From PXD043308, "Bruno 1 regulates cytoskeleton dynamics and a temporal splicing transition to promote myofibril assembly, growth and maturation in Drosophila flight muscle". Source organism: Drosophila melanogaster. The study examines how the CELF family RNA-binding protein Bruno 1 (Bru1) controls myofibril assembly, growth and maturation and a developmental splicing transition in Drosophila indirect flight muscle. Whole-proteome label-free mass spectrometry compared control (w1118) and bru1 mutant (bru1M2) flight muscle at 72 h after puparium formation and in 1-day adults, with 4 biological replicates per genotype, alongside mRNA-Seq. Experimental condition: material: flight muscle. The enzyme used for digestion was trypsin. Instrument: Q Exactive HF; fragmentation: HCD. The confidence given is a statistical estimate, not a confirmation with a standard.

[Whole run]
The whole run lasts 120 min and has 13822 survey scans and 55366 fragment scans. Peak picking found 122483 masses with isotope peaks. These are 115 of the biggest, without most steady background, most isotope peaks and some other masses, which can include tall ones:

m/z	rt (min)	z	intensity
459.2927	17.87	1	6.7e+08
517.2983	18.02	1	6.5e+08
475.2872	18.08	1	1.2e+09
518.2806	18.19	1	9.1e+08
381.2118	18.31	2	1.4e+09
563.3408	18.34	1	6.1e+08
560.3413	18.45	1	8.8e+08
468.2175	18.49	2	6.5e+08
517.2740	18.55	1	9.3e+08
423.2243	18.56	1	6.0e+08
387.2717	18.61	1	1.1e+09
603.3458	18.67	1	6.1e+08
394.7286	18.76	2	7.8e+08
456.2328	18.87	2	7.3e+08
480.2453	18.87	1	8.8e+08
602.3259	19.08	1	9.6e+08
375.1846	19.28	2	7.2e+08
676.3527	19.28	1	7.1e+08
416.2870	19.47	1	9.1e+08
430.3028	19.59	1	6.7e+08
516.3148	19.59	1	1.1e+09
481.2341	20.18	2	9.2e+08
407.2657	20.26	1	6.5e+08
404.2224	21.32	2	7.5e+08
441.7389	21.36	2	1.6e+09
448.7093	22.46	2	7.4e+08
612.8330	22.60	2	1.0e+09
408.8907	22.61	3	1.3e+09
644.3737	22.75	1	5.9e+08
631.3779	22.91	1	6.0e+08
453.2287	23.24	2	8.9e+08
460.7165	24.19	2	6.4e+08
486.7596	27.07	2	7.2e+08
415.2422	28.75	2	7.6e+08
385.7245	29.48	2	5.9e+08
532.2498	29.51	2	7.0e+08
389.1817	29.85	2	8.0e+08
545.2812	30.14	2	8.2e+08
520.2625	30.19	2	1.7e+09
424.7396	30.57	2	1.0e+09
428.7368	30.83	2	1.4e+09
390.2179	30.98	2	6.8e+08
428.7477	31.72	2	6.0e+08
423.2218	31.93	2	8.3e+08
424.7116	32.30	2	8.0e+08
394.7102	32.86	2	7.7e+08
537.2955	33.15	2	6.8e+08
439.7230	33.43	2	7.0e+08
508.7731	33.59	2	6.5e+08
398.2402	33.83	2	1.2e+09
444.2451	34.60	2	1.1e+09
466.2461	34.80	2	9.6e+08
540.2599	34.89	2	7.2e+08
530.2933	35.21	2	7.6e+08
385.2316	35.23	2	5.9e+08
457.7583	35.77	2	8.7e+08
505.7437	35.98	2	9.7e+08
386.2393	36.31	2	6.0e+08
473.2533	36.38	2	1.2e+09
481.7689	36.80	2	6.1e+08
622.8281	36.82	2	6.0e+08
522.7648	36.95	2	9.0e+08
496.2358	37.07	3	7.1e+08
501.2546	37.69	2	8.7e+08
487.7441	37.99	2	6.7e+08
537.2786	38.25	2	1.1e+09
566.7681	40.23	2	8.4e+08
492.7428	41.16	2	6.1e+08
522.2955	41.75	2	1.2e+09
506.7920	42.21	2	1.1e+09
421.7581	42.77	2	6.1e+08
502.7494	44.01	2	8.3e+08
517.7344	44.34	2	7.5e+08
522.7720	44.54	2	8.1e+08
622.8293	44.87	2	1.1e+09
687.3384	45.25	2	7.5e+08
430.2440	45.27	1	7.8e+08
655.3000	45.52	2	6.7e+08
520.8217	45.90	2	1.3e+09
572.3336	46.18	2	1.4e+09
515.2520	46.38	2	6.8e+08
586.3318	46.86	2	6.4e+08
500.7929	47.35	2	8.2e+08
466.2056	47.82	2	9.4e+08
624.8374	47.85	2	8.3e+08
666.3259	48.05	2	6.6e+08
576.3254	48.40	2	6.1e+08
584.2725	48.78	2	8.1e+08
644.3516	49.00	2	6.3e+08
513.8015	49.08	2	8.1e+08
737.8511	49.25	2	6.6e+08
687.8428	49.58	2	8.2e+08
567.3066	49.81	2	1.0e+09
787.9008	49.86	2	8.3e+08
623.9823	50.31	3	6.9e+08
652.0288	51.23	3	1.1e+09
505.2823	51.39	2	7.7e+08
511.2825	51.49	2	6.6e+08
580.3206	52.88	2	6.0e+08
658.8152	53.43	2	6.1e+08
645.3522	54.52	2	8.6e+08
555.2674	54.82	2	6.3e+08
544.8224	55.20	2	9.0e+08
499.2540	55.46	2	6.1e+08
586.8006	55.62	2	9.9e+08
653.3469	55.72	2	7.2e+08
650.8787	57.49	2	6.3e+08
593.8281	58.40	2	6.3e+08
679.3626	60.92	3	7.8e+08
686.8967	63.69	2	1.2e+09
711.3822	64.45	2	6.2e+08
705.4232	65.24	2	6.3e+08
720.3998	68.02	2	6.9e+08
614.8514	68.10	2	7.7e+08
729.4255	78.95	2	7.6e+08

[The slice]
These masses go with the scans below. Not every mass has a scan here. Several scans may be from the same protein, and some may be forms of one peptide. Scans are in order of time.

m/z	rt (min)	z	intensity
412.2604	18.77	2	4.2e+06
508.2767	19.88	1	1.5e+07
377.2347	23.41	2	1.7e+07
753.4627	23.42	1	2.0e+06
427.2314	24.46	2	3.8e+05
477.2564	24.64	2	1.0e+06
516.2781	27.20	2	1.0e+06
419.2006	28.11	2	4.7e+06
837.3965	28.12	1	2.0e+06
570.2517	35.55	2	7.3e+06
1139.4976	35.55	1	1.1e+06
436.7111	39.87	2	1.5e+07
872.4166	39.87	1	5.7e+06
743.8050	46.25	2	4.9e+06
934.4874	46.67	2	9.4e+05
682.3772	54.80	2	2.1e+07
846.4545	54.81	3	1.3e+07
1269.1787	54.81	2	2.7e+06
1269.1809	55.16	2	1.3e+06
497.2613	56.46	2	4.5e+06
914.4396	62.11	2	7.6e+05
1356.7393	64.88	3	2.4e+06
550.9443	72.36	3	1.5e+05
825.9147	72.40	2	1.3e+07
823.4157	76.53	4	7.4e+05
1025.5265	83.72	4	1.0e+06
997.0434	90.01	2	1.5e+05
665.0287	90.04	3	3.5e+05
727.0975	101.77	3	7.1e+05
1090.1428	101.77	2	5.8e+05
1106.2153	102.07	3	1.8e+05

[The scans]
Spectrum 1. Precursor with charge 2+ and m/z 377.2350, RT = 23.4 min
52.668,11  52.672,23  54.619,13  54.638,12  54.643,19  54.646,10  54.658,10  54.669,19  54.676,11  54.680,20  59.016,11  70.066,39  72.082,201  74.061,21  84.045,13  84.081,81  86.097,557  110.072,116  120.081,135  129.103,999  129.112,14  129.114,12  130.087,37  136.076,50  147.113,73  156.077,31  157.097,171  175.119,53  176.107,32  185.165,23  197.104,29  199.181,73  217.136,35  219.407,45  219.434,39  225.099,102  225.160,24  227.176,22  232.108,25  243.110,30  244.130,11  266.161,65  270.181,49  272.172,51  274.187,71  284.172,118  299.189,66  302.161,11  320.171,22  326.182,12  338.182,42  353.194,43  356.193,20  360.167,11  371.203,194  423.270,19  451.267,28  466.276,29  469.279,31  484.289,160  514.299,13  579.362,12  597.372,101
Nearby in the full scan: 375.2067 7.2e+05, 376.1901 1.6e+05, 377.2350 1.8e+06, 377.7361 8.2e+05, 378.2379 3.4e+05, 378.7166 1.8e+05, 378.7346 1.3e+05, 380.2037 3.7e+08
Fragment ions: y1 +K at 147.113 | y2 +H at 284.172 | y3 +S at 371.203 | y4 +L at 484.289 | y5 +L at 597.372 | y5^2 at 299.189 | b2 +GV at 157.097 | b3 +L at 270.181 | y1-NH3 at 130.087 | y2-H2O at 266.161 | y3-H2O at 353.194 | y4-H2O at 466.276 | y5-H2O at 579.362 | a2 at 129.103 | int SH-CO at 197.104 | int LL-CO at 199.181 | int SH at 225.099 | int LL at 227.176 | int LSH-H2O at 320.171 | int LSH at 338.182 | int LLSH at 451.267 | V immonium at 72.082 | K-NH3 immonium at 84.081 | L/I immonium at 86.097 | H immonium at 110.072
ID: GVLLSHK
Match confidence: confident, 99%
Also possible: none
Protein: long-chain-fatty-acid--CoA ligase (Acsl, A0A0B4KFE4)

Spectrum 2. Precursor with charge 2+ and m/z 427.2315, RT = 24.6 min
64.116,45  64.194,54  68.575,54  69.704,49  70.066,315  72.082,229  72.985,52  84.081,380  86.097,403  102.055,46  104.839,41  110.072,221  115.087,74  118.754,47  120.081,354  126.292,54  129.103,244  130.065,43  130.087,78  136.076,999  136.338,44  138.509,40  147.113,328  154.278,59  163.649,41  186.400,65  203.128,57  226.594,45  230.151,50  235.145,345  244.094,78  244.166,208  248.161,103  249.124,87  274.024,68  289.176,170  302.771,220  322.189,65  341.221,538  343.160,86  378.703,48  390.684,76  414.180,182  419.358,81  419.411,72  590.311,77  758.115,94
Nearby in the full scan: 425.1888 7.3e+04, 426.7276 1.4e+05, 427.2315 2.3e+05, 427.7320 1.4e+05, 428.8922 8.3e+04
Fragment ions: y1 +K at 147.113 | y2 +P at 244.166 | y3 +P at 341.221 | y5^2 +HV at 289.176 | b3 +FEH at 414.180 | y1-H2O at 129.103 | y1-NH3 at 130.087 | a2 at 249.124 | P immonium at 70.066 | V immonium at 72.082 | K-NH3 immonium at 84.081 | E immonium at 102.055 | H immonium at 110.072 | F immonium at 120.081
ID: FEHVPPK
Match confidence: probable, 95%
Also possible: none
Protein: long-chain-fatty-acid--CoA ligase (Acsl, A0A0B4KFE4)

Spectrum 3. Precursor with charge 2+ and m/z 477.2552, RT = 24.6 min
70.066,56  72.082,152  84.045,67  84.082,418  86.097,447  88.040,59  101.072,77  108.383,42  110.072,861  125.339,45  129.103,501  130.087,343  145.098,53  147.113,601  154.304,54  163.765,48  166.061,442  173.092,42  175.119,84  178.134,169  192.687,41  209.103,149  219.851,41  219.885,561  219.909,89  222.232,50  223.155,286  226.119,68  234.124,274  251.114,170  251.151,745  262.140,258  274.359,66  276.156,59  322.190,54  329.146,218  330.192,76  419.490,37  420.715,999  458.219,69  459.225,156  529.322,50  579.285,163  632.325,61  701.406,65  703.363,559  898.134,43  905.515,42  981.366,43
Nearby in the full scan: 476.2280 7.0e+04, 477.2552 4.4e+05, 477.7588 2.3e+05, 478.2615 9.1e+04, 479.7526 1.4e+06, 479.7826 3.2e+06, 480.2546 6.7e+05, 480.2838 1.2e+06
Fragment ions: y1 +K at 147.113 | y2 +D at 262.140 | y5 +EQL at 632.325 | y6 +A at 703.363 | y7^2 +H at 420.715 | b2 +LH at 251.151 | b3 +A at 322.190 | b4^2 +E at 226.119 | b5 +Q at 579.285 | y1-H2O at 129.103 | y1-NH3 at 130.087 | a2 at 223.155 | int HA at 209.103 | int AEQ at 329.146 | E-H2O immonium at 84.045 | K-NH3 immonium at 84.082 | L/I immonium at 86.097 | D immonium at 88.040 | Q immonium at 101.072 | H immonium at 110.072
ID: LHAEQLDK
Match confidence: probable, 95%
Also possible: none
Protein: IGF-II mRNA-binding protein, isoform L (Imp, M9NF14)

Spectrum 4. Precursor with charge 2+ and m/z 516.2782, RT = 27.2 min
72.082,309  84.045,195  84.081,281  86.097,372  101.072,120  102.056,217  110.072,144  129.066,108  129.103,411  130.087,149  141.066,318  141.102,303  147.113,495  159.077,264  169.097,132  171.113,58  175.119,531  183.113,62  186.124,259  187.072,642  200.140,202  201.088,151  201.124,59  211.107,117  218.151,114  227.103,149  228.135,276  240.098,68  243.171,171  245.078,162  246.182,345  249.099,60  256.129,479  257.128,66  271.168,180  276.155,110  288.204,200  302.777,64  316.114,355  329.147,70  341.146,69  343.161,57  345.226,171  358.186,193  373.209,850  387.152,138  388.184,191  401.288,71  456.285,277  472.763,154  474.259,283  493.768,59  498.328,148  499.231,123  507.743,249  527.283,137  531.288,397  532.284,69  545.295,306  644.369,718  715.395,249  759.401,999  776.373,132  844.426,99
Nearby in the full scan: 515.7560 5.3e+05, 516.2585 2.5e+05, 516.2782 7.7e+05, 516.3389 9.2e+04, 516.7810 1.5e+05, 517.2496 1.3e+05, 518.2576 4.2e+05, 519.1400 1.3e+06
Fragment ions: y1 +R at 175.119 | y2 +I at 288.204 | y3 +G at 345.226 | y5 +GE at 531.288 | y6 +L at 644.369 | y7 +D at 759.401 | y8^2 +K[+57.0215] at 472.763 | b3 +SK[+57.0215]D at 388.184 | b2-NH3 at 256.129 | E-H2O immonium at 84.045 | L/I immonium at 86.097 | E immonium at 102.056
ID: SK[+57.0215]DLGEGIR
Match confidence: likely, 70%
Also possible: [+57.0215]-SKDLGEGIR (unlikely, 20%)
Protein: NADH dehydrogenase [ubiquinone] 1 beta subcomplex subunit 9 (ND-B22, Q9VJZ4)

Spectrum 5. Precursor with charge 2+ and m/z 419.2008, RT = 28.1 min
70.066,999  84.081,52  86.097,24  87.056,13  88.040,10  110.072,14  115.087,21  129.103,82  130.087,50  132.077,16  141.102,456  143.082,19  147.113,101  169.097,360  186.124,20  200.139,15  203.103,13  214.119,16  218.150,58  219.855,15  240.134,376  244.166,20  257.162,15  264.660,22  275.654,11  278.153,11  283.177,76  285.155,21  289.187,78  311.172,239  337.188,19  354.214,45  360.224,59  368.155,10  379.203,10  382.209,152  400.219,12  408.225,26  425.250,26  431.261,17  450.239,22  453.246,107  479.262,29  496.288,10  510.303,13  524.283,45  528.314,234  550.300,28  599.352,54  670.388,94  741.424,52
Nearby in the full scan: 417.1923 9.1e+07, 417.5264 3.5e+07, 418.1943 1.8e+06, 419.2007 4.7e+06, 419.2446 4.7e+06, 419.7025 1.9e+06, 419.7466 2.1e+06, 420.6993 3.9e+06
Fragment ions: y1 +K at 147.113 | y2 +M at 278.153 | y3 +T at 379.203 | y4 +A at 450.239 | y1-H2O at 129.103 | y1-NH3 at 130.087 | a1 at 87.056 | K-NH3 immonium at 84.081 | L/I immonium at 86.097
ID: NC[+57.0215]IATMK
Match confidence: probable, 90%
Also possible: none
Protein: long-chain-fatty-acid--CoA ligase (Acsl, A0A0B4KFE4)

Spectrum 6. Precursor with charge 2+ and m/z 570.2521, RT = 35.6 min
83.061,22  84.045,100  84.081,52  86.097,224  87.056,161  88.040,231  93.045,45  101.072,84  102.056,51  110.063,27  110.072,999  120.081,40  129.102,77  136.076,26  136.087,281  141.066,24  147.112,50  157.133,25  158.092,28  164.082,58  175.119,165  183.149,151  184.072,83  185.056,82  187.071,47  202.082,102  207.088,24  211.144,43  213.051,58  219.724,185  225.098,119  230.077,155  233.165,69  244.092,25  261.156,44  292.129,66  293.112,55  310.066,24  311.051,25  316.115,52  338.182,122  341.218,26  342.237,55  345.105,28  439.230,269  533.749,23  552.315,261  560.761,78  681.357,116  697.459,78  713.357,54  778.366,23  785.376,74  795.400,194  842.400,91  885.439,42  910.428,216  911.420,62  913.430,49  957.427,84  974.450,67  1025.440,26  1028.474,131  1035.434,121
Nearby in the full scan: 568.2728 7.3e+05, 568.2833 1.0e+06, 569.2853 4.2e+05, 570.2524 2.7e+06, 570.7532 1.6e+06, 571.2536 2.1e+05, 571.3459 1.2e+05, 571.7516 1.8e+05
Fragment ions: y1 +R at 175.119 | y2 +Y at 338.182 | y3 +T at 439.230 | y4 +L at 552.315 | y5 +E at 681.357 | y6 +N at 795.400 | y7 +D at 910.428 | b2 +ND at 230.077 | b3 +D at 345.105 | y1-NH3 at 158.092 | y6-NH3 at 778.366 | b2-NH3 at 213.051 | a1 at 87.056 | a2 at 202.082 | E-H2O immonium at 84.045 | L/I immonium at 86.097 | D immonium at 88.040 | E immonium at 102.056 | Y immonium at 136.076
ID: NDDNELTYR
Match confidence: confident, 99%
Also possible: none
Protein: long-chain-fatty-acid--CoA ligase (Acsl, A0A0B4KFE4)

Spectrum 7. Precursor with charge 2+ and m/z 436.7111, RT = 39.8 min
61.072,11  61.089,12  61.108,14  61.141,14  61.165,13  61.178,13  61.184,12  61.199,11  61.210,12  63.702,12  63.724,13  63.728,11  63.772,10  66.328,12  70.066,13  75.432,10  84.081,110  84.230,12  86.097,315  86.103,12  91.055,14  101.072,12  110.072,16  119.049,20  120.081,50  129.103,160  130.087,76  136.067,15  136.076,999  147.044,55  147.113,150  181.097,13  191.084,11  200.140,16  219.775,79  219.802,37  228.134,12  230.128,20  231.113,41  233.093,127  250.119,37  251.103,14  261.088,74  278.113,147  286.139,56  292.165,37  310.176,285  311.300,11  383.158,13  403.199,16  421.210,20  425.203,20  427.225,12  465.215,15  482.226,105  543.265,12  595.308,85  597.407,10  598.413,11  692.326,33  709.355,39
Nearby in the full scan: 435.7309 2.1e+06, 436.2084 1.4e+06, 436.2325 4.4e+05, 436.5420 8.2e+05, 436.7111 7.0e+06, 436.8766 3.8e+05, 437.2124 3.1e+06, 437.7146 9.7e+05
Fragment ions: y1 +K at 147.113 | y2 +Y at 310.176 | y3 +D at 425.203 | y4 +G at 482.226 | y5 +L at 595.308 | y6 +N at 709.355 | b2 +YN at 278.113 | y1-H2O at 129.103 | y1-NH3 at 130.087 | y2-H2O at 292.165 | y6-NH3 at 692.326 | b2-NH3 at 261.088 | a2 at 250.119 | int NL-CO at 200.140 | int NL at 228.134 | int LGD at 286.139 | K-NH3 immonium at 84.081 | L/I immonium at 86.097 | Y immonium at 136.076
ID: YNLGDYK
Match confidence: confident, 99%
Also possible: none
Protein: long-chain-fatty-acid--CoA ligase (Acsl, A0A0B4KFE4)

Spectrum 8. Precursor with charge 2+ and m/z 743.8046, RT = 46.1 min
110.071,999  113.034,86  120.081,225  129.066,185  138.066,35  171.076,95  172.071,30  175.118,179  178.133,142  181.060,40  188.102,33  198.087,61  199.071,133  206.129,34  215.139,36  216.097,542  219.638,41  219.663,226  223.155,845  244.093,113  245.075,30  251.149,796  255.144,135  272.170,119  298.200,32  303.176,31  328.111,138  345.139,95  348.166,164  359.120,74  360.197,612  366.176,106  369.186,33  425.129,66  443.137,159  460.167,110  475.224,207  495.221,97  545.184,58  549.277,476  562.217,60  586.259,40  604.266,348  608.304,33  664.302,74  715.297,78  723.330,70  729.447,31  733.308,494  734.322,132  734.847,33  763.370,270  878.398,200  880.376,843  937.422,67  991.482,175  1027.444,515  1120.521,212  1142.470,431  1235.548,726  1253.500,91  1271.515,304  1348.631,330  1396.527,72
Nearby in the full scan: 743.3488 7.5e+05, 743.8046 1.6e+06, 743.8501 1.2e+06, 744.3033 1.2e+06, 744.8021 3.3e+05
Fragment ions: y1 +R at 175.118 | y2 +Q at 303.176 | y3 +G at 360.197 | y4 +D at 475.224 | y5 +E at 604.266 | y6 +E at 733.308 | y7 +F at 880.376 | y8 +F at 1027.444 | y9 +D at 1142.470 | y10 +E at 1271.515 | b2 +TN at 216.097 | b3 +E at 345.139 | b4 +D at 460.167 | y5-H2O at 586.259 | y6-H2O at 715.297 | y10-H2O at 1253.500 | b2-H2O at 198.087 | b2-NH3 at 199.071 | b3-NH3 at 328.111 | b4-NH3 at 443.137 | a2 at 188.102 | int NE at 244.093 | int ED at 245.075 | int NED at 359.120 | F immonium at 120.081
ID: TNEDFFEEDGQR
Match confidence: confident, 99%
Also possible: none
Protein: long-chain-fatty-acid--CoA ligase (Acsl, A0A0B4KFE4)
Another precursor seems to contribute: HLDELDVDYNPR, 2+, precursor 743.35. Ions: b2 at 251.149 | y2 at 272.170 | b3 at 366.176 | b4 at 495.221 | y4 at 549.277 | b5 at 608.304 | y5 at 664.302 | b6 at 723.330 | y6 at 763.370 | y7 at 878.398 | b8 at 937.422 | y8 at 991.482 | y9 at 1120.521 | y10 at 1235.548 | y11 at 1348.631

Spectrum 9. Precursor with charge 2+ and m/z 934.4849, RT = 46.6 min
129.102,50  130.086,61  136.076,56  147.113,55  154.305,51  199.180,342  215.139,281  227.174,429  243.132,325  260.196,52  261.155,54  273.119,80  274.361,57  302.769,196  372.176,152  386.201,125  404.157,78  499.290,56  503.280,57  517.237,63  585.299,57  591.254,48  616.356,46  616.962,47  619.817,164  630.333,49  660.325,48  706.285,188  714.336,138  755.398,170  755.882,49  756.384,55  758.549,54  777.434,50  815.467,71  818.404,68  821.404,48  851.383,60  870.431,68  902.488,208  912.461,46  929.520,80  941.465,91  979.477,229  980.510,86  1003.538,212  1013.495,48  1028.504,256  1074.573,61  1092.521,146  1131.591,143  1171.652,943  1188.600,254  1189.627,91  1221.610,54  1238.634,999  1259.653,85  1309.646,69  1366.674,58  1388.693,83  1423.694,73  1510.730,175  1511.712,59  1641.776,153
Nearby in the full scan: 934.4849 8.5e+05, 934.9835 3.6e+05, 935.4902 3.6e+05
Fragment ions: y1 +K at 147.113 | y2 +I at 260.196 | y6 at 755.398 | y7 +D at 870.431 | y8 +A at 941.465 | y9 +S at 1028.504 | y11 +PL at 1238.634 | y11^2 at 619.817 | y13 +GA at 1366.674 | y14 +G at 1423.694 | y15 +S at 1510.730 | y15^2 at 755.882 | y16 +M at 1641.776 | y16^2 at 821.404 | b2 +II at 227.174 | b7 at 630.333 | y1-H2O at 129.102 | y1-NH3 at 130.086 | y4-H2O at 499.290 | y11-NH3 at 1221.610 | b11-H2O at 980.510 | a2 at 199.180 | int SGGA at 273.119 | y15^2+i at 756.384
ID: IIMSGGAPLSADTHEQIK
Match confidence: confident, 99%
Also possible: none
Protein: long-chain-fatty-acid--CoA ligase (Acsl, A0A0B4KFE4)

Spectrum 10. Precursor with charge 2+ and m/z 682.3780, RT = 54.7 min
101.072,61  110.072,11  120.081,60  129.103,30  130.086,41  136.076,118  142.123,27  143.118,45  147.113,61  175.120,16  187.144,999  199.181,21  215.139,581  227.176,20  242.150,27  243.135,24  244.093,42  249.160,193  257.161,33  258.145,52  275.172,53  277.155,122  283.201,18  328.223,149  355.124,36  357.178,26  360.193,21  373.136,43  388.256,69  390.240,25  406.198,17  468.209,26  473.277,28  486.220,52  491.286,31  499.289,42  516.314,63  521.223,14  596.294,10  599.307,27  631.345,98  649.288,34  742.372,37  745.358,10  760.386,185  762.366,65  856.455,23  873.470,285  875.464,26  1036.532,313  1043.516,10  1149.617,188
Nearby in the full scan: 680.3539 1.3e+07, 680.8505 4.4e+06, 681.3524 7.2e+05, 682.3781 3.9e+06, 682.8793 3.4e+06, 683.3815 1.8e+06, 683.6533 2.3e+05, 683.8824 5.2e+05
Fragment ions: y1 +K at 147.113 | y2 +Q at 275.172 | y3 +L at 388.256 | y4 +Q at 516.314 | y5 +D at 631.345 | y6 +E at 760.386 | y7 +I at 873.470 | y8 +Y at 1036.532 | y9 +I at 1149.617 | b2 +TI at 215.139 | b3 +I at 328.223 | b4 +Y at 491.286 | y1-H2O at 129.103 | y1-NH3 at 130.086 | y2-H2O at 257.161 | y2-NH3 at 258.145 | y4-NH3 at 499.289 | y6-H2O at 742.372 | b4-H2O at 473.277 | a2 at 187.144 | int II-CO at 199.181 | int II at 227.176 | int QL at 242.150 | int IE at 243.135 | int DQ at 244.093 | int IY-CO at 249.160 | int IY at 277.155 | int EDQ-H2O at 355.124 | int DQL at 357.178 | int EDQ at 373.136 | int IIY at 390.240 | int YIE at 406.198 | int IEDQ at 486.220 | int YIED at 521.223 | Q immonium at 101.072 | Y immonium at 136.076
ID: TIIYIEDQLQK
Match confidence: confident, 99%
Also possible: none
Protein: long-chain-fatty-acid--CoA ligase (Acsl, A0A0B4KFE4)

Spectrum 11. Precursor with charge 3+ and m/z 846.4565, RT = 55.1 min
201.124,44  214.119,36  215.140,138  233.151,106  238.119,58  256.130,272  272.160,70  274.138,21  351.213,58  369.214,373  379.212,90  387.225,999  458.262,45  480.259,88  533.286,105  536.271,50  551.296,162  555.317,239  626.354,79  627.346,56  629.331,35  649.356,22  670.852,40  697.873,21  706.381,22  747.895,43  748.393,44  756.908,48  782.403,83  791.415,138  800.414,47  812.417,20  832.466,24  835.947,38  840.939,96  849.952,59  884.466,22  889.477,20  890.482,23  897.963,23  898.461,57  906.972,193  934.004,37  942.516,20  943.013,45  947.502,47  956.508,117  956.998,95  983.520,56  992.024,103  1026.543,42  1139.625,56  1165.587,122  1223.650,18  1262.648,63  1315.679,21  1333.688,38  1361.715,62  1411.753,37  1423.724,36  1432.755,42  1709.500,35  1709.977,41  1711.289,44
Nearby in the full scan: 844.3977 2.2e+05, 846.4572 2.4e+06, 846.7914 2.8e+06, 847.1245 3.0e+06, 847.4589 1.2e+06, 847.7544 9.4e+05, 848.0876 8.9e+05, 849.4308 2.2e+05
Fragment ions: y2 +TL at 233.151 | y4 +PG at 387.225 | y5 +A at 458.262 | y6 +P at 555.317 | y7 +A at 626.354 | b4 at 379.212 | b5 +T at 480.259 | b6 +A at 551.296 | b9 +PLA at 832.466 | b10 +G at 889.477 | b11 +H at 1026.543 | b12 +I at 1139.625 | b13^2 +N at 627.346 | b14^2 +S at 670.852 | b15 +A at 1411.753 | b15^2 at 706.381 | b16^2 +T at 756.908 | b17^2 +S at 800.414 | b18^2 +V at 849.952 | b19^2 +N at 906.972 | b20^2 +V at 956.508 | b21^2 +A at 992.024 | y2-H2O at 215.140 | y3-H2O at 272.160 | y4-H2O at 369.214 | b6-H2O at 533.286 | b15-NH3^2 at 697.873 | b16-H2O^2 at 747.895 | b16-NH3^2 at 748.393 | b17-H2O^2 at 791.415 | b18-H2O^2 at 840.939 | b19-H2O^2 at 897.963 | b19-NH3^2 at 898.461 | b20-H2O^2 at 947.502 | b21-NH3^2 at 983.520 | a4 at 351.213 | int VN at 214.119 | int PGT-H2O at 238.119 | int PGT at 256.130 | b10+i at 890.482
ID: GAIHTAPLAGHINSATSVNVAPAPGTL
Match confidence: confident, 99%
Also possible: none
Protein: HL02931p (Dmel\CG7214, Q9VLY1)

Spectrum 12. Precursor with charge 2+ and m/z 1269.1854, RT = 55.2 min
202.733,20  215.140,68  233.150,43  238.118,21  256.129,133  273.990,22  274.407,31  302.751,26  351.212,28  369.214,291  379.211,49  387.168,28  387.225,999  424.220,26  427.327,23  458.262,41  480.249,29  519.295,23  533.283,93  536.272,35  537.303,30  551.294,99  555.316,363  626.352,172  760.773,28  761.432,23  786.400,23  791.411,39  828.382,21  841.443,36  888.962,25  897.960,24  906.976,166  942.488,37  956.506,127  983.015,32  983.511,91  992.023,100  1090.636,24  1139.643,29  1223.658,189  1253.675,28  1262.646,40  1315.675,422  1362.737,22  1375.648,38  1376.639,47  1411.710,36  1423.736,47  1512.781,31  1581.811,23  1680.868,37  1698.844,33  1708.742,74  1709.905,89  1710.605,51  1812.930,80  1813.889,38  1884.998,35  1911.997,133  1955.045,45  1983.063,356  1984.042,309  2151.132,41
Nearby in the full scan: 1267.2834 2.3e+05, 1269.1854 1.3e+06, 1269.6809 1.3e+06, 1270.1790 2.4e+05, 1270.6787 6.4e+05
Same neutral mass as scan 11, in a different charge state and at about the same time. Shared peaks include scan 11's b19^2, b20^2, b21^2, y2, y4, y5, y6 and y7.
Fragment ions: y2 +TL at 233.150 | y4 +PG at 387.225 | y5 +A at 458.262 | y6 +P at 555.316 | y7 +A at 626.352 | y19^2 at 888.962 | b4 at 379.211 | b5 +T at 480.249 | b6 +A at 551.294 | b8 +PL at 761.432 | b12 at 1139.643 | b13 +N at 1253.675 | b16 +SAT at 1512.781 | b19 +SVN at 1812.930 | b19^2 at 906.976 | b20 +V at 1911.997 | b20^2 at 956.506 | b21 +A at 1983.063 | b21^2 at 992.023 | b23 +PA at 2151.132 | y2-H2O at 215.140 | y4-H2O at 369.214 | y6-H2O at 537.303 | b6-H2O at 533.283 | b17-H2O at 1581.811 | b17-H2O^2 at 791.411 | b18-H2O at 1680.868 | b18-NH3^2 at 841.443 | b19-H2O^2 at 897.960 | b21-H2O^2 at 983.015 | b21-NH3^2 at 983.511 | a4 at 351.212 | a21 at 1955.045 | int PGT-H2O at 238.118 | int PGT at 256.129 | int PAPGT at 424.220
ID: GAIHTAPLAGHINSATSVNVAPAPGTL
Match confidence: probable, 90%
Also possible: none
Protein: HL02931p (Dmel\CG7214, Q9VLY1)

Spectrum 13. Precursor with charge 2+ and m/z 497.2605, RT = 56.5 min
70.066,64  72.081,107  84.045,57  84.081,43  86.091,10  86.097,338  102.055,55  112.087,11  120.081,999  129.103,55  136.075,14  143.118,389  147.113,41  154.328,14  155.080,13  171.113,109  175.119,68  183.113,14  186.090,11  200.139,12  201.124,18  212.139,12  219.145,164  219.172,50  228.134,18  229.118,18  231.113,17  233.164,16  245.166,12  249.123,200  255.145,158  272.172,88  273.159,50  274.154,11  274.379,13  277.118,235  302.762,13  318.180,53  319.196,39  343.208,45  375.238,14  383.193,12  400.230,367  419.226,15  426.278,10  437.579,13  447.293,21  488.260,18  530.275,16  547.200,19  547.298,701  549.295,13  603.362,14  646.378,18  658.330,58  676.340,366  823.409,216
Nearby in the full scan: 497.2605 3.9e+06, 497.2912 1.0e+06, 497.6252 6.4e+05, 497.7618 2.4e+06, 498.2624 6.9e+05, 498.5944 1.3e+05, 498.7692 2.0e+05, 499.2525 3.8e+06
Fragment ions: y1 +R at 175.119 | y2 +P at 272.172 | y3 +A at 343.208 | y4 +G at 400.230 | y5 +F at 547.298 | y5^2 at 274.154 | y6 +E at 676.340 | y7 +F at 823.409 | b2 +GL at 171.113 | b3 +F at 318.180 | y2-NH3 at 255.145 | y5-NH3 at 530.275 | y6-H2O at 658.330 | a2 at 143.118 | p-H2O^2 at 488.260 | int FE-CO at 249.123 | int FE at 277.118 | P immonium at 70.066 | E-H2O immonium at 84.045 | L/I immonium at 86.097 | E immonium at 102.055 | R-NH3 immonium at 112.087 | F immonium at 120.081
ID: GLFEFGAPR
Match confidence: confident, 99%
Also possible: none
Protein: GH15104p1 (Dmel\CG42307, B7Z0C9)

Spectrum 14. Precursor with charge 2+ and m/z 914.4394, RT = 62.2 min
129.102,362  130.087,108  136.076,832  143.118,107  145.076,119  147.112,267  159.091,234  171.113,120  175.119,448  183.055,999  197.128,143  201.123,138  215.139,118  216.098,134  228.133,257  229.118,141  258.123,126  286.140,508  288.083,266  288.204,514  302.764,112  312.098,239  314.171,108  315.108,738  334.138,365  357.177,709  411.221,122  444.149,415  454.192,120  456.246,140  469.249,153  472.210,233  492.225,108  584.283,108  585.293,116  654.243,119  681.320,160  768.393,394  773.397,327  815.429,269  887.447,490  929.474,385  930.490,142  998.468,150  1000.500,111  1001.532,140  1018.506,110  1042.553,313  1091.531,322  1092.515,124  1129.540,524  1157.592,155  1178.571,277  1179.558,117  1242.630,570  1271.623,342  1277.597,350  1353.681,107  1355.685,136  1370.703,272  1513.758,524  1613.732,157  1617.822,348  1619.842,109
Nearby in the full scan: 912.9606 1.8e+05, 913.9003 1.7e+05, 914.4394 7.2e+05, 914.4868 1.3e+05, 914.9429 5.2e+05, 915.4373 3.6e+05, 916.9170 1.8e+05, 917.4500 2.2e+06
Fragment ions: y1 +K at 147.112 | y10 at 998.468 | y11 +M at 1129.540 | y13 +II at 1355.685 | b3 +GDD at 288.083 | b5 +IA at 472.210 | b6 +I at 585.293 | y1-H2O at 129.102 | y1-NH3 at 130.087 | b5-H2O at 454.192 | Y immonium at 136.076
ID: GDDIAIIMYTSGSTGTPK with an M+1 precursor
Match confidence: possible, 40%
Also possible: none
Protein: long-chain-fatty-acid--CoA ligase (Acsl, A0A0B4KFE4), if the peptide is right

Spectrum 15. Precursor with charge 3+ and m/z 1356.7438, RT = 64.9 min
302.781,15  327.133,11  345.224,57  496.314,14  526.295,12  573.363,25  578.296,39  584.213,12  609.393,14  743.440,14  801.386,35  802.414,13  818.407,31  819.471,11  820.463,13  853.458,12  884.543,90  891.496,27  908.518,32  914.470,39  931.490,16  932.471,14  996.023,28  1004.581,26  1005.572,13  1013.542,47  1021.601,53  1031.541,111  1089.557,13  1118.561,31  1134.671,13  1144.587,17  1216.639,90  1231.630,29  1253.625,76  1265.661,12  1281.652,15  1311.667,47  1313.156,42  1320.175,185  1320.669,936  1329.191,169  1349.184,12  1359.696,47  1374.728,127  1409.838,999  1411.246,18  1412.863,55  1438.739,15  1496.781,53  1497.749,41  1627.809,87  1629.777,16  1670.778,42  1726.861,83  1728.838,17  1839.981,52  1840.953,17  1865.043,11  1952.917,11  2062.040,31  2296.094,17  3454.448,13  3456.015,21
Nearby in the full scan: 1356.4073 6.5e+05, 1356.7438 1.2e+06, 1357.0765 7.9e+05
Fragment ions: no ion series assigned
ID: none found

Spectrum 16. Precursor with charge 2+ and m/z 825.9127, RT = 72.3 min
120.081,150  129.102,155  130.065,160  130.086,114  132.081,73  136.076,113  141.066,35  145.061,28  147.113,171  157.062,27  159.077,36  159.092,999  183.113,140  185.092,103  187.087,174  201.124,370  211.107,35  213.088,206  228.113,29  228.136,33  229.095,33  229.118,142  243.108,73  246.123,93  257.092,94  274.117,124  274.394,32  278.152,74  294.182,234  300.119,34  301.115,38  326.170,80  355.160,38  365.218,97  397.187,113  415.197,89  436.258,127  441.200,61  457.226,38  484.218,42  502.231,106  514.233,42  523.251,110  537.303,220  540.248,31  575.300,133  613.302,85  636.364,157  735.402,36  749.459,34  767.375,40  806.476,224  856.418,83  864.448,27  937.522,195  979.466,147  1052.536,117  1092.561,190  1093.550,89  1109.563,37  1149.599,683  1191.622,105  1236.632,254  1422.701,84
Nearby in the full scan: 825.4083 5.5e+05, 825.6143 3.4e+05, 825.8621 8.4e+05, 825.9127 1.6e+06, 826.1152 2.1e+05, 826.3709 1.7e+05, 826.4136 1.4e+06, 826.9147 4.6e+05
Fragment ions: y1 +K at 147.113 | y2 +F at 294.182 | y3 +A at 365.218 | y4 +A at 436.258 | y5 +T at 537.303 | y6 +V at 636.364 | y7 +L at 749.459 | y8 +G at 806.476 | y9 +M at 937.522 | y10 +D at 1052.536 | y11 +P at 1149.599 | y11^2 at 575.300 | y12 +S at 1236.632 | y13 +W at 1422.701 | b2 +EV at 229.118 | b3 +W at 415.197 | b4 +S at 502.231 | y1-H2O at 129.102 | y1-NH3 at 130.086 | b2-H2O at 211.107 | b3-H2O at 397.187 | b4-H2O at 484.218 | a2 at 201.124 | int SP at 185.092 | int PD at 213.088 | int WS-CO at 246.123 | int WS at 274.117 | int SPD at 300.119 | int PDMGL at 514.233 | int PDMGLV at 613.302 | F immonium at 120.081 | W immonium at 159.092
ID: EVWSPDMGLVTAAFK
Match confidence: confident, 99%
Also possible: none
Protein: long-chain-fatty-acid--CoA ligase (Acsl, A0A0B4KFE4)

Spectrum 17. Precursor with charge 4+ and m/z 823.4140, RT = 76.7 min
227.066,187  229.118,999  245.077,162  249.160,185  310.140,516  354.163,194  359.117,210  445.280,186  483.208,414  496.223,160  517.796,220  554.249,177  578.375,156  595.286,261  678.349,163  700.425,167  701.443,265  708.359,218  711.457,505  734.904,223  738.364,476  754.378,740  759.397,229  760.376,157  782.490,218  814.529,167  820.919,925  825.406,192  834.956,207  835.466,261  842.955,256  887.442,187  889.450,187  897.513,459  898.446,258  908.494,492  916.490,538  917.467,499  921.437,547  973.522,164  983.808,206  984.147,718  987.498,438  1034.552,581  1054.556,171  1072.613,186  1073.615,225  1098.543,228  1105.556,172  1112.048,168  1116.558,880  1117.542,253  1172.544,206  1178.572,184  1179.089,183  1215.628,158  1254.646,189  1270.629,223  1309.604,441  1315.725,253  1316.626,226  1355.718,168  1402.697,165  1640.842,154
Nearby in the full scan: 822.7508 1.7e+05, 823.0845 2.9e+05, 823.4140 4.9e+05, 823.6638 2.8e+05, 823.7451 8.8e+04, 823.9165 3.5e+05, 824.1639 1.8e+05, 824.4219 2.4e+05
Fragment ions: y6 at 754.378 | y13 at 1640.842 | y13^2 at 820.919 | y14^2 +H at 889.450 | y23^3 at 983.808 | b2 +EV at 229.118 | b19-NH3^2 at 1179.089 | int PPD at 310.140 | int PPDW at 496.223 | int PPDWV at 595.286
ID: EVIPPDWVLDYWHPLEK[+57.0215]AQYPEYFAK
Match confidence: unlikely, 35%
Also possible: EVIPPDWVLDYWHPLE[+57.0215]KAQYPEYFAK (unlikely, 5%)
Protein: NADH dehydrogenase [ubiquinone] 1 beta subcomplex subunit 9 (ND-B22, Q9VJZ4), if the peptide is right

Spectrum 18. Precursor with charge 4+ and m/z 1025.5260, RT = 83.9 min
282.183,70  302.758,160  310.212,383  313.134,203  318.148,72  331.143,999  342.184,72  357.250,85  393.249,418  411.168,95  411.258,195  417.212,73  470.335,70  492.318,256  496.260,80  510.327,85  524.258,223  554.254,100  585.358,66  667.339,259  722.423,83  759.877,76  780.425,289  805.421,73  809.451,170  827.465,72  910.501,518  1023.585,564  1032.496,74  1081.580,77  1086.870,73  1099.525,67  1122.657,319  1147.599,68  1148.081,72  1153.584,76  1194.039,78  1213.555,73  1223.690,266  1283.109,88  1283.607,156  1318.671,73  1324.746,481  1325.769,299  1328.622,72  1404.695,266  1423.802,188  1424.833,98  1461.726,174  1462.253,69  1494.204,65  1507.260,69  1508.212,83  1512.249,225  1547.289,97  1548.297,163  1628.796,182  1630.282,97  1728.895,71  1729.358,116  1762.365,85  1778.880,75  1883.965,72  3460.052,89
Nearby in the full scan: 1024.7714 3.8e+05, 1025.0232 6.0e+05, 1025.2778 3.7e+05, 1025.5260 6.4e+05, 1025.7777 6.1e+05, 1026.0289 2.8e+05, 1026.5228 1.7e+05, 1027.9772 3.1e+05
Fragment ions: y3 +LPK at 357.250 | y4 +L at 470.335 | y5 +D at 585.358 | y6 +H at 722.423 | y7 +S at 809.451 | y8 +T at 910.501 | y9 +I at 1023.585 | y10 +V at 1122.657 | y11 +T at 1223.690 | y12 +T at 1324.746 | y13 +V at 1423.802 | y15^2 +TE at 827.465 | y17 +TE at 1883.965 | y20^2 +HC[+57.0215]I at 1147.599 | y24^2 at 1318.671 | y26^2 +GD at 1404.695 | y29^2 +ATL at 1547.289 | y30^2 +Y at 1628.796 | y32^2 +TV at 1728.895 | b3 +QAM at 331.143 | b3-H2O at 313.134 | b4-NH3 at 411.168 | b5-NH3 at 524.258 | b23-NH3^2 at 1213.555 | b25-NH3^2 at 1328.622 | int PIV at 310.212 | int MPI at 342.184 | int PIVT at 411.258 | int PIVTV at 510.327
ID: QAMPIVTVYATLGDDGVAHC[+57.0215]ITETEVTTVITSHDLLPK with an M+3 precursor
Match confidence: confident, 99%
Also possible: none
Protein: long-chain-fatty-acid--CoA ligase (Acsl, A0A0B4KFE4)

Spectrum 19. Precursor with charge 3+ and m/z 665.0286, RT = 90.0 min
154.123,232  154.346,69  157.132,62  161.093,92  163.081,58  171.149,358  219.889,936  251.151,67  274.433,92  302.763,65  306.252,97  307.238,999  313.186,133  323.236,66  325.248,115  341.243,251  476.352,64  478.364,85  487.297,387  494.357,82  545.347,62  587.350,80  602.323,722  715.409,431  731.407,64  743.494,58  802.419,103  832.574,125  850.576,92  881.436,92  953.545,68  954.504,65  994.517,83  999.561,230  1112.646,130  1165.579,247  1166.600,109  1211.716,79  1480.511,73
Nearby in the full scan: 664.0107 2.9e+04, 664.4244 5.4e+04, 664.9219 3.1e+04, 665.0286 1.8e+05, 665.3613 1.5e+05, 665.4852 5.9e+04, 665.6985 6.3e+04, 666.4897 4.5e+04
Fragment ions: y4 at 487.297 | y5 +D at 602.323 | y6 +L at 715.409 | y9 +GNI at 999.561 | y10 +I at 1112.646 | y11 +V at 1211.716 | b8 at 881.436 | b9 +I at 994.517 | b11 +GN at 1165.579 | a2 at 161.093 | int ALQ at 313.186
ID: TSDEVLHVIGNILDALQR
Match confidence: probable, 90%
Also possible: none
Protein: Protein rogdi (rogdi, Q9VVE2)

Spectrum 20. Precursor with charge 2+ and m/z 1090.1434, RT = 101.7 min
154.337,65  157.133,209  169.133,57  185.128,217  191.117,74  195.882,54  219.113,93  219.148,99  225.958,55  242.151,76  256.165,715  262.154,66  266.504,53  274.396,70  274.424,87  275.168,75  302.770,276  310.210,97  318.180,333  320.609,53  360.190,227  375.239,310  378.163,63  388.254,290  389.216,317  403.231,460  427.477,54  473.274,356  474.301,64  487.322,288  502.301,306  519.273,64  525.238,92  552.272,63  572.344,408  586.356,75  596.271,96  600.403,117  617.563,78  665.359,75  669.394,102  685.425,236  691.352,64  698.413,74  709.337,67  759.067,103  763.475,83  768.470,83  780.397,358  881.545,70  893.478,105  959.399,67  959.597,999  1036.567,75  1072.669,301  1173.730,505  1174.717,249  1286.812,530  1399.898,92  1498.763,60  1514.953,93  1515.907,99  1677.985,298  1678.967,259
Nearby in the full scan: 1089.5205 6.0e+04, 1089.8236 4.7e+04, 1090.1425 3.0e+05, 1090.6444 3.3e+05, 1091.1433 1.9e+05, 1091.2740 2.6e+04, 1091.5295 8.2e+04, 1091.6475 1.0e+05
Fragment ions: y2 +QK at 275.168 | y3 +L at 388.254 | y4 +V at 487.322 | y5 +L at 600.403 | y6 +Y at 763.475 | y8 +PV at 959.597 | y9 +L at 1072.669 | y10 +T at 1173.730 | y11 +I at 1286.812 | y12 +I at 1399.898 | y14 +YD at 1677.985 | b2 +AI at 185.128 | b3 +A at 256.165 | b4 +F at 403.231 | b5 +V at 502.301 | b6 +Y at 665.359 | b7 +D at 780.397 | b8 +I at 893.478 | a2 at 157.133 | a4 at 375.239 | int AF-CO at 191.117 | int AF at 219.113 | int LQ at 242.151 | int LPV at 310.210 | int AFV at 318.180 | int PVY at 360.190 | int VYD at 378.163 | int LPVY at 473.274 | int FVYD at 525.238 | int PVYLV at 572.344 | int PVYLVL at 685.425
ID: AIAFVYDIITLPVYLVLQK
Match confidence: confident, 99%
Also possible: none
Protein: long-chain-fatty-acid--CoA ligase (Acsl, A0A0B4KFE4)

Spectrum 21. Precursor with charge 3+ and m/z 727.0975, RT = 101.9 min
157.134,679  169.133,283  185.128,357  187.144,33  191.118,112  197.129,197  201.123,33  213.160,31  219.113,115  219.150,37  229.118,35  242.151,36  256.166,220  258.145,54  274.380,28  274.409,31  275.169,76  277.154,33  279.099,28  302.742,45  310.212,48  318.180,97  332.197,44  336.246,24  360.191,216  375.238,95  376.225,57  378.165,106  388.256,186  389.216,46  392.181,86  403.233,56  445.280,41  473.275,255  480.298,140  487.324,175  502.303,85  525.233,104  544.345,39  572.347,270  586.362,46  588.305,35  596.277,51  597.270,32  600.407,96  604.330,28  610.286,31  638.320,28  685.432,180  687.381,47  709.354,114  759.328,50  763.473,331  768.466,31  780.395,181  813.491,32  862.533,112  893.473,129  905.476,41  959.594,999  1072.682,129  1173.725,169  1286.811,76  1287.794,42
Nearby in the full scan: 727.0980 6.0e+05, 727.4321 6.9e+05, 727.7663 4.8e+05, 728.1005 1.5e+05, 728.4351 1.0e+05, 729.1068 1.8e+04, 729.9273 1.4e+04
Same neutral mass as scan 20, in a different charge state and at about the same time. Shared peaks include scan 20's y3, y4, y5, y6, y8, y9, y10 and y11.
Fragment ions: y2 +QK at 275.169 | y3 +L at 388.256 | y4 +V at 487.324 | y5 +L at 600.407 | y6 +Y at 763.473 | y7 +V at 862.533 | y8 +P at 959.594 | y8^2 at 480.298 | y9 +L at 1072.682 | y10 +T at 1173.725 | y11 +I at 1286.811 | b2 +AI at 185.128 | b3 +A at 256.166 | b4 +F at 403.233 | b5 +V at 502.303 | b7 +YD at 780.395 | b8 +I at 893.473 | y2-NH3 at 258.145 | a2 at 157.134 | a4 at 375.238 | int PV-CO at 169.133 | int AF-CO at 191.118 | int PV at 197.129 | int DI-CO at 201.123 | int LV at 213.160 | int AF at 219.113 | int DI at 229.118 | int LQ at 242.151 | int YL at 277.154 | int YD at 279.099 | int LPV at 310.212 | int AFV at 318.180 | int IAF at 332.197 | int PVY at 360.191 | int VYL at 376.225 | int VYD at 378.165 | int YDI at 392.181 | int LPVY at 473.275 | int FVYD at 525.233 | int PVYLV at 572.347 | int PVYLVL at 685.432
ID: AIAFVYDIITLPVYLVLQK
Match confidence: confident, 99%
Also possible: none
Protein: long-chain-fatty-acid--CoA ligase (Acsl, A0A0B4KFE4)

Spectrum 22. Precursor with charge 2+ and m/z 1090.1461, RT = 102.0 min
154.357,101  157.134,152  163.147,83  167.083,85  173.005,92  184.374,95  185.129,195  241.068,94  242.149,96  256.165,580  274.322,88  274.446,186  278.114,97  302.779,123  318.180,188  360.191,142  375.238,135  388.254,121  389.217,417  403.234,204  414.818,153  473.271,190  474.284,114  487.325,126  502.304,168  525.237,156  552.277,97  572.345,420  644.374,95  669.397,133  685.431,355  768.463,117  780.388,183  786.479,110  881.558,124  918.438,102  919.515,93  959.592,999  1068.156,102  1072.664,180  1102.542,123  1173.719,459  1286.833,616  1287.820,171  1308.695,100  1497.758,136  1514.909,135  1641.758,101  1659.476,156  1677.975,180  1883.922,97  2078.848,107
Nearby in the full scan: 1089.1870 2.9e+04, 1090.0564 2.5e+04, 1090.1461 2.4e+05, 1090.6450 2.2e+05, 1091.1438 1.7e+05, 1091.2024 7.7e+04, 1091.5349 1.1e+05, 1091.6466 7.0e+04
Same precursor as scan 20 and at about the same time. Recurring here: scan 20's b5, b7, y3, y4, y8, y9, y10 and y14.
Fragment ions: y3 +LQK at 388.254 | y4 +V at 487.325 | y8 at 959.592 | y9 +L at 1072.664 | y10 +T at 1173.719 | y13 +DII at 1514.909 | y14 +Y at 1677.975 | b2 +AI at 185.129 | b3 +A at 256.165 | b4 +F at 403.234 | b5 +V at 502.304 | b7 +YD at 780.388 | a2 at 157.134 | a4 at 375.238 | int LQ at 242.149 | int AFV at 318.180 | int PVY at 360.191 | int FVYD at 525.237 | int PVYLV at 572.345 | int PVYLVL at 685.431
ID: AIAFVYDIITLPVYLVLQK
Match confidence: confident, 99%
Also possible: none
Protein: long-chain-fatty-acid--CoA ligase (Acsl, A0A0B4KFE4)

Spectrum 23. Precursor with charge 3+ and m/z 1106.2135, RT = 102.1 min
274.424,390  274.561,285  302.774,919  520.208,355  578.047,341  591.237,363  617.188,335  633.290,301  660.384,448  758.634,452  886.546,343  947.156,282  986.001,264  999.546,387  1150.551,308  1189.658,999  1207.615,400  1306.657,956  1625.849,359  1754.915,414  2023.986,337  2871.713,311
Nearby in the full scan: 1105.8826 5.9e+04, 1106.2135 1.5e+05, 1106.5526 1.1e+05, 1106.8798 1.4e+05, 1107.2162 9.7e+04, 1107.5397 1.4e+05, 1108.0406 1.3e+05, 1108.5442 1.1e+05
Fragment ions: y5 at 660.384 | y7 +LI at 886.546 | y10 +DST at 1189.658 | y13 +SYK[+58.0055] at 1625.849 | y14 +E at 1754.915 | y16^2 +SE at 986.001 | y19^2 +DTL at 1150.551 | b5 at 520.208 | b6 +A at 591.237
ID: AAFDDAIAELDTLSEESYK[+58.0055]DSTLIMQLLR
Match confidence: possible, 40%
Also possible: none
Protein: 14-3-3 protein epsilon (14-3-3epsilon, P92177), if the peptide is right

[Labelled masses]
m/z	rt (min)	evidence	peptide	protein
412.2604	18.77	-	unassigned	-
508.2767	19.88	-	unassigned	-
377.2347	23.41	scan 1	GVLLSHK	Acsl
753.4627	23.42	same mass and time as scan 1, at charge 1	GVLLSHK	Acsl
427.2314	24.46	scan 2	FEHVPPK	Acsl
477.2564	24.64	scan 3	LHAEQLDK	Imp
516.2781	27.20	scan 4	SK[+57.0215]DLGEGIR (site uncertain)	ND-B22
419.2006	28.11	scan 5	NC[+57.0215]IATMK	Acsl
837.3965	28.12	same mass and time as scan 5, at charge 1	NC[+57.0215]IATMK	Acsl
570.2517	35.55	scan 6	NDDNELTYR	Acsl
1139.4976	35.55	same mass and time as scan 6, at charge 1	NDDNELTYR	Acsl
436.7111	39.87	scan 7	YNLGDYK	Acsl
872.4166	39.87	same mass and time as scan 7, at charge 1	YNLGDYK	Acsl
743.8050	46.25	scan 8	TNEDFFEEDGQR	Acsl
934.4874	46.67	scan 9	IIMSGGAPLSADTHEQIK	Acsl
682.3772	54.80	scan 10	TIIYIEDQLQK	Acsl
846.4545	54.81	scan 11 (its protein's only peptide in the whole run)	GAIHTAPLAGHINSATSVNVAPAPGTL	HL02931p (Q9VLY1) (rests on one peptide)
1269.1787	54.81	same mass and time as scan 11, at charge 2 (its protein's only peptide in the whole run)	GAIHTAPLAGHINSATSVNVAPAPGTL	HL02931p (Q9VLY1) (rests on one peptide)
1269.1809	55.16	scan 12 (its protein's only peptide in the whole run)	GAIHTAPLAGHINSATSVNVAPAPGTL	HL02931p (Q9VLY1) (rests on one peptide)
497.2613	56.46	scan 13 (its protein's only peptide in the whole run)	GLFEFGAPR	GH15104p1 (B7Z0C9) (rests on one peptide)
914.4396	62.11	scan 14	GDDIAIIMYTSGSTGTPK with an M+1 precursor (only a guess)	Acsl, if the peptide is right
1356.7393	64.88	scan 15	unassigned	-
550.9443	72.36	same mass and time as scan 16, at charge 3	EVWSPDMGLVTAAFK	Acsl
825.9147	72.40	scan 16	EVWSPDMGLVTAAFK	Acsl
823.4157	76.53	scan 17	EVIPPDWVLDYWHPLEK[+57.0215]AQYPEYFAK (only a guess)	ND-B22, if the peptide is right
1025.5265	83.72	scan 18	QAMPIVTVYATLGDDGVAHC[+57.0215]ITETEVTTVITSHDLLPK with an M+3 precursor	Acsl
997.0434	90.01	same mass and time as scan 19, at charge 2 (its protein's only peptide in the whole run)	TSDEVLHVIGNILDALQR	rogdi (rests on one peptide)
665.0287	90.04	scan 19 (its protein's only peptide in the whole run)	TSDEVLHVIGNILDALQR	rogdi (rests on one peptide)
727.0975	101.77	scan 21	AIAFVYDIITLPVYLVLQK	Acsl
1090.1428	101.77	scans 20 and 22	AIAFVYDIITLPVYLVLQK	Acsl
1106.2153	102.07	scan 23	AAFDDAIAELDTLSEESYK[+58.0055]DSTLIMQLLR (only a guess)	14-3-3epsilon, if the peptide is right

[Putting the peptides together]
- Scans 1, 2, 5, 6, 7, 8, 9, 10, 16, 18, 20, 21 and 22: 11 peptides of long-chain-fatty-acid--CoA ligase (Acsl, A0A0B4KFE4). These scans cover residues 15-33, 72-80, 139-145, 194-231, 244-254, 281-287, 306-319, 456-473, 555-566 and 694-708 of its 728 residues. Scan 14 may belong here too.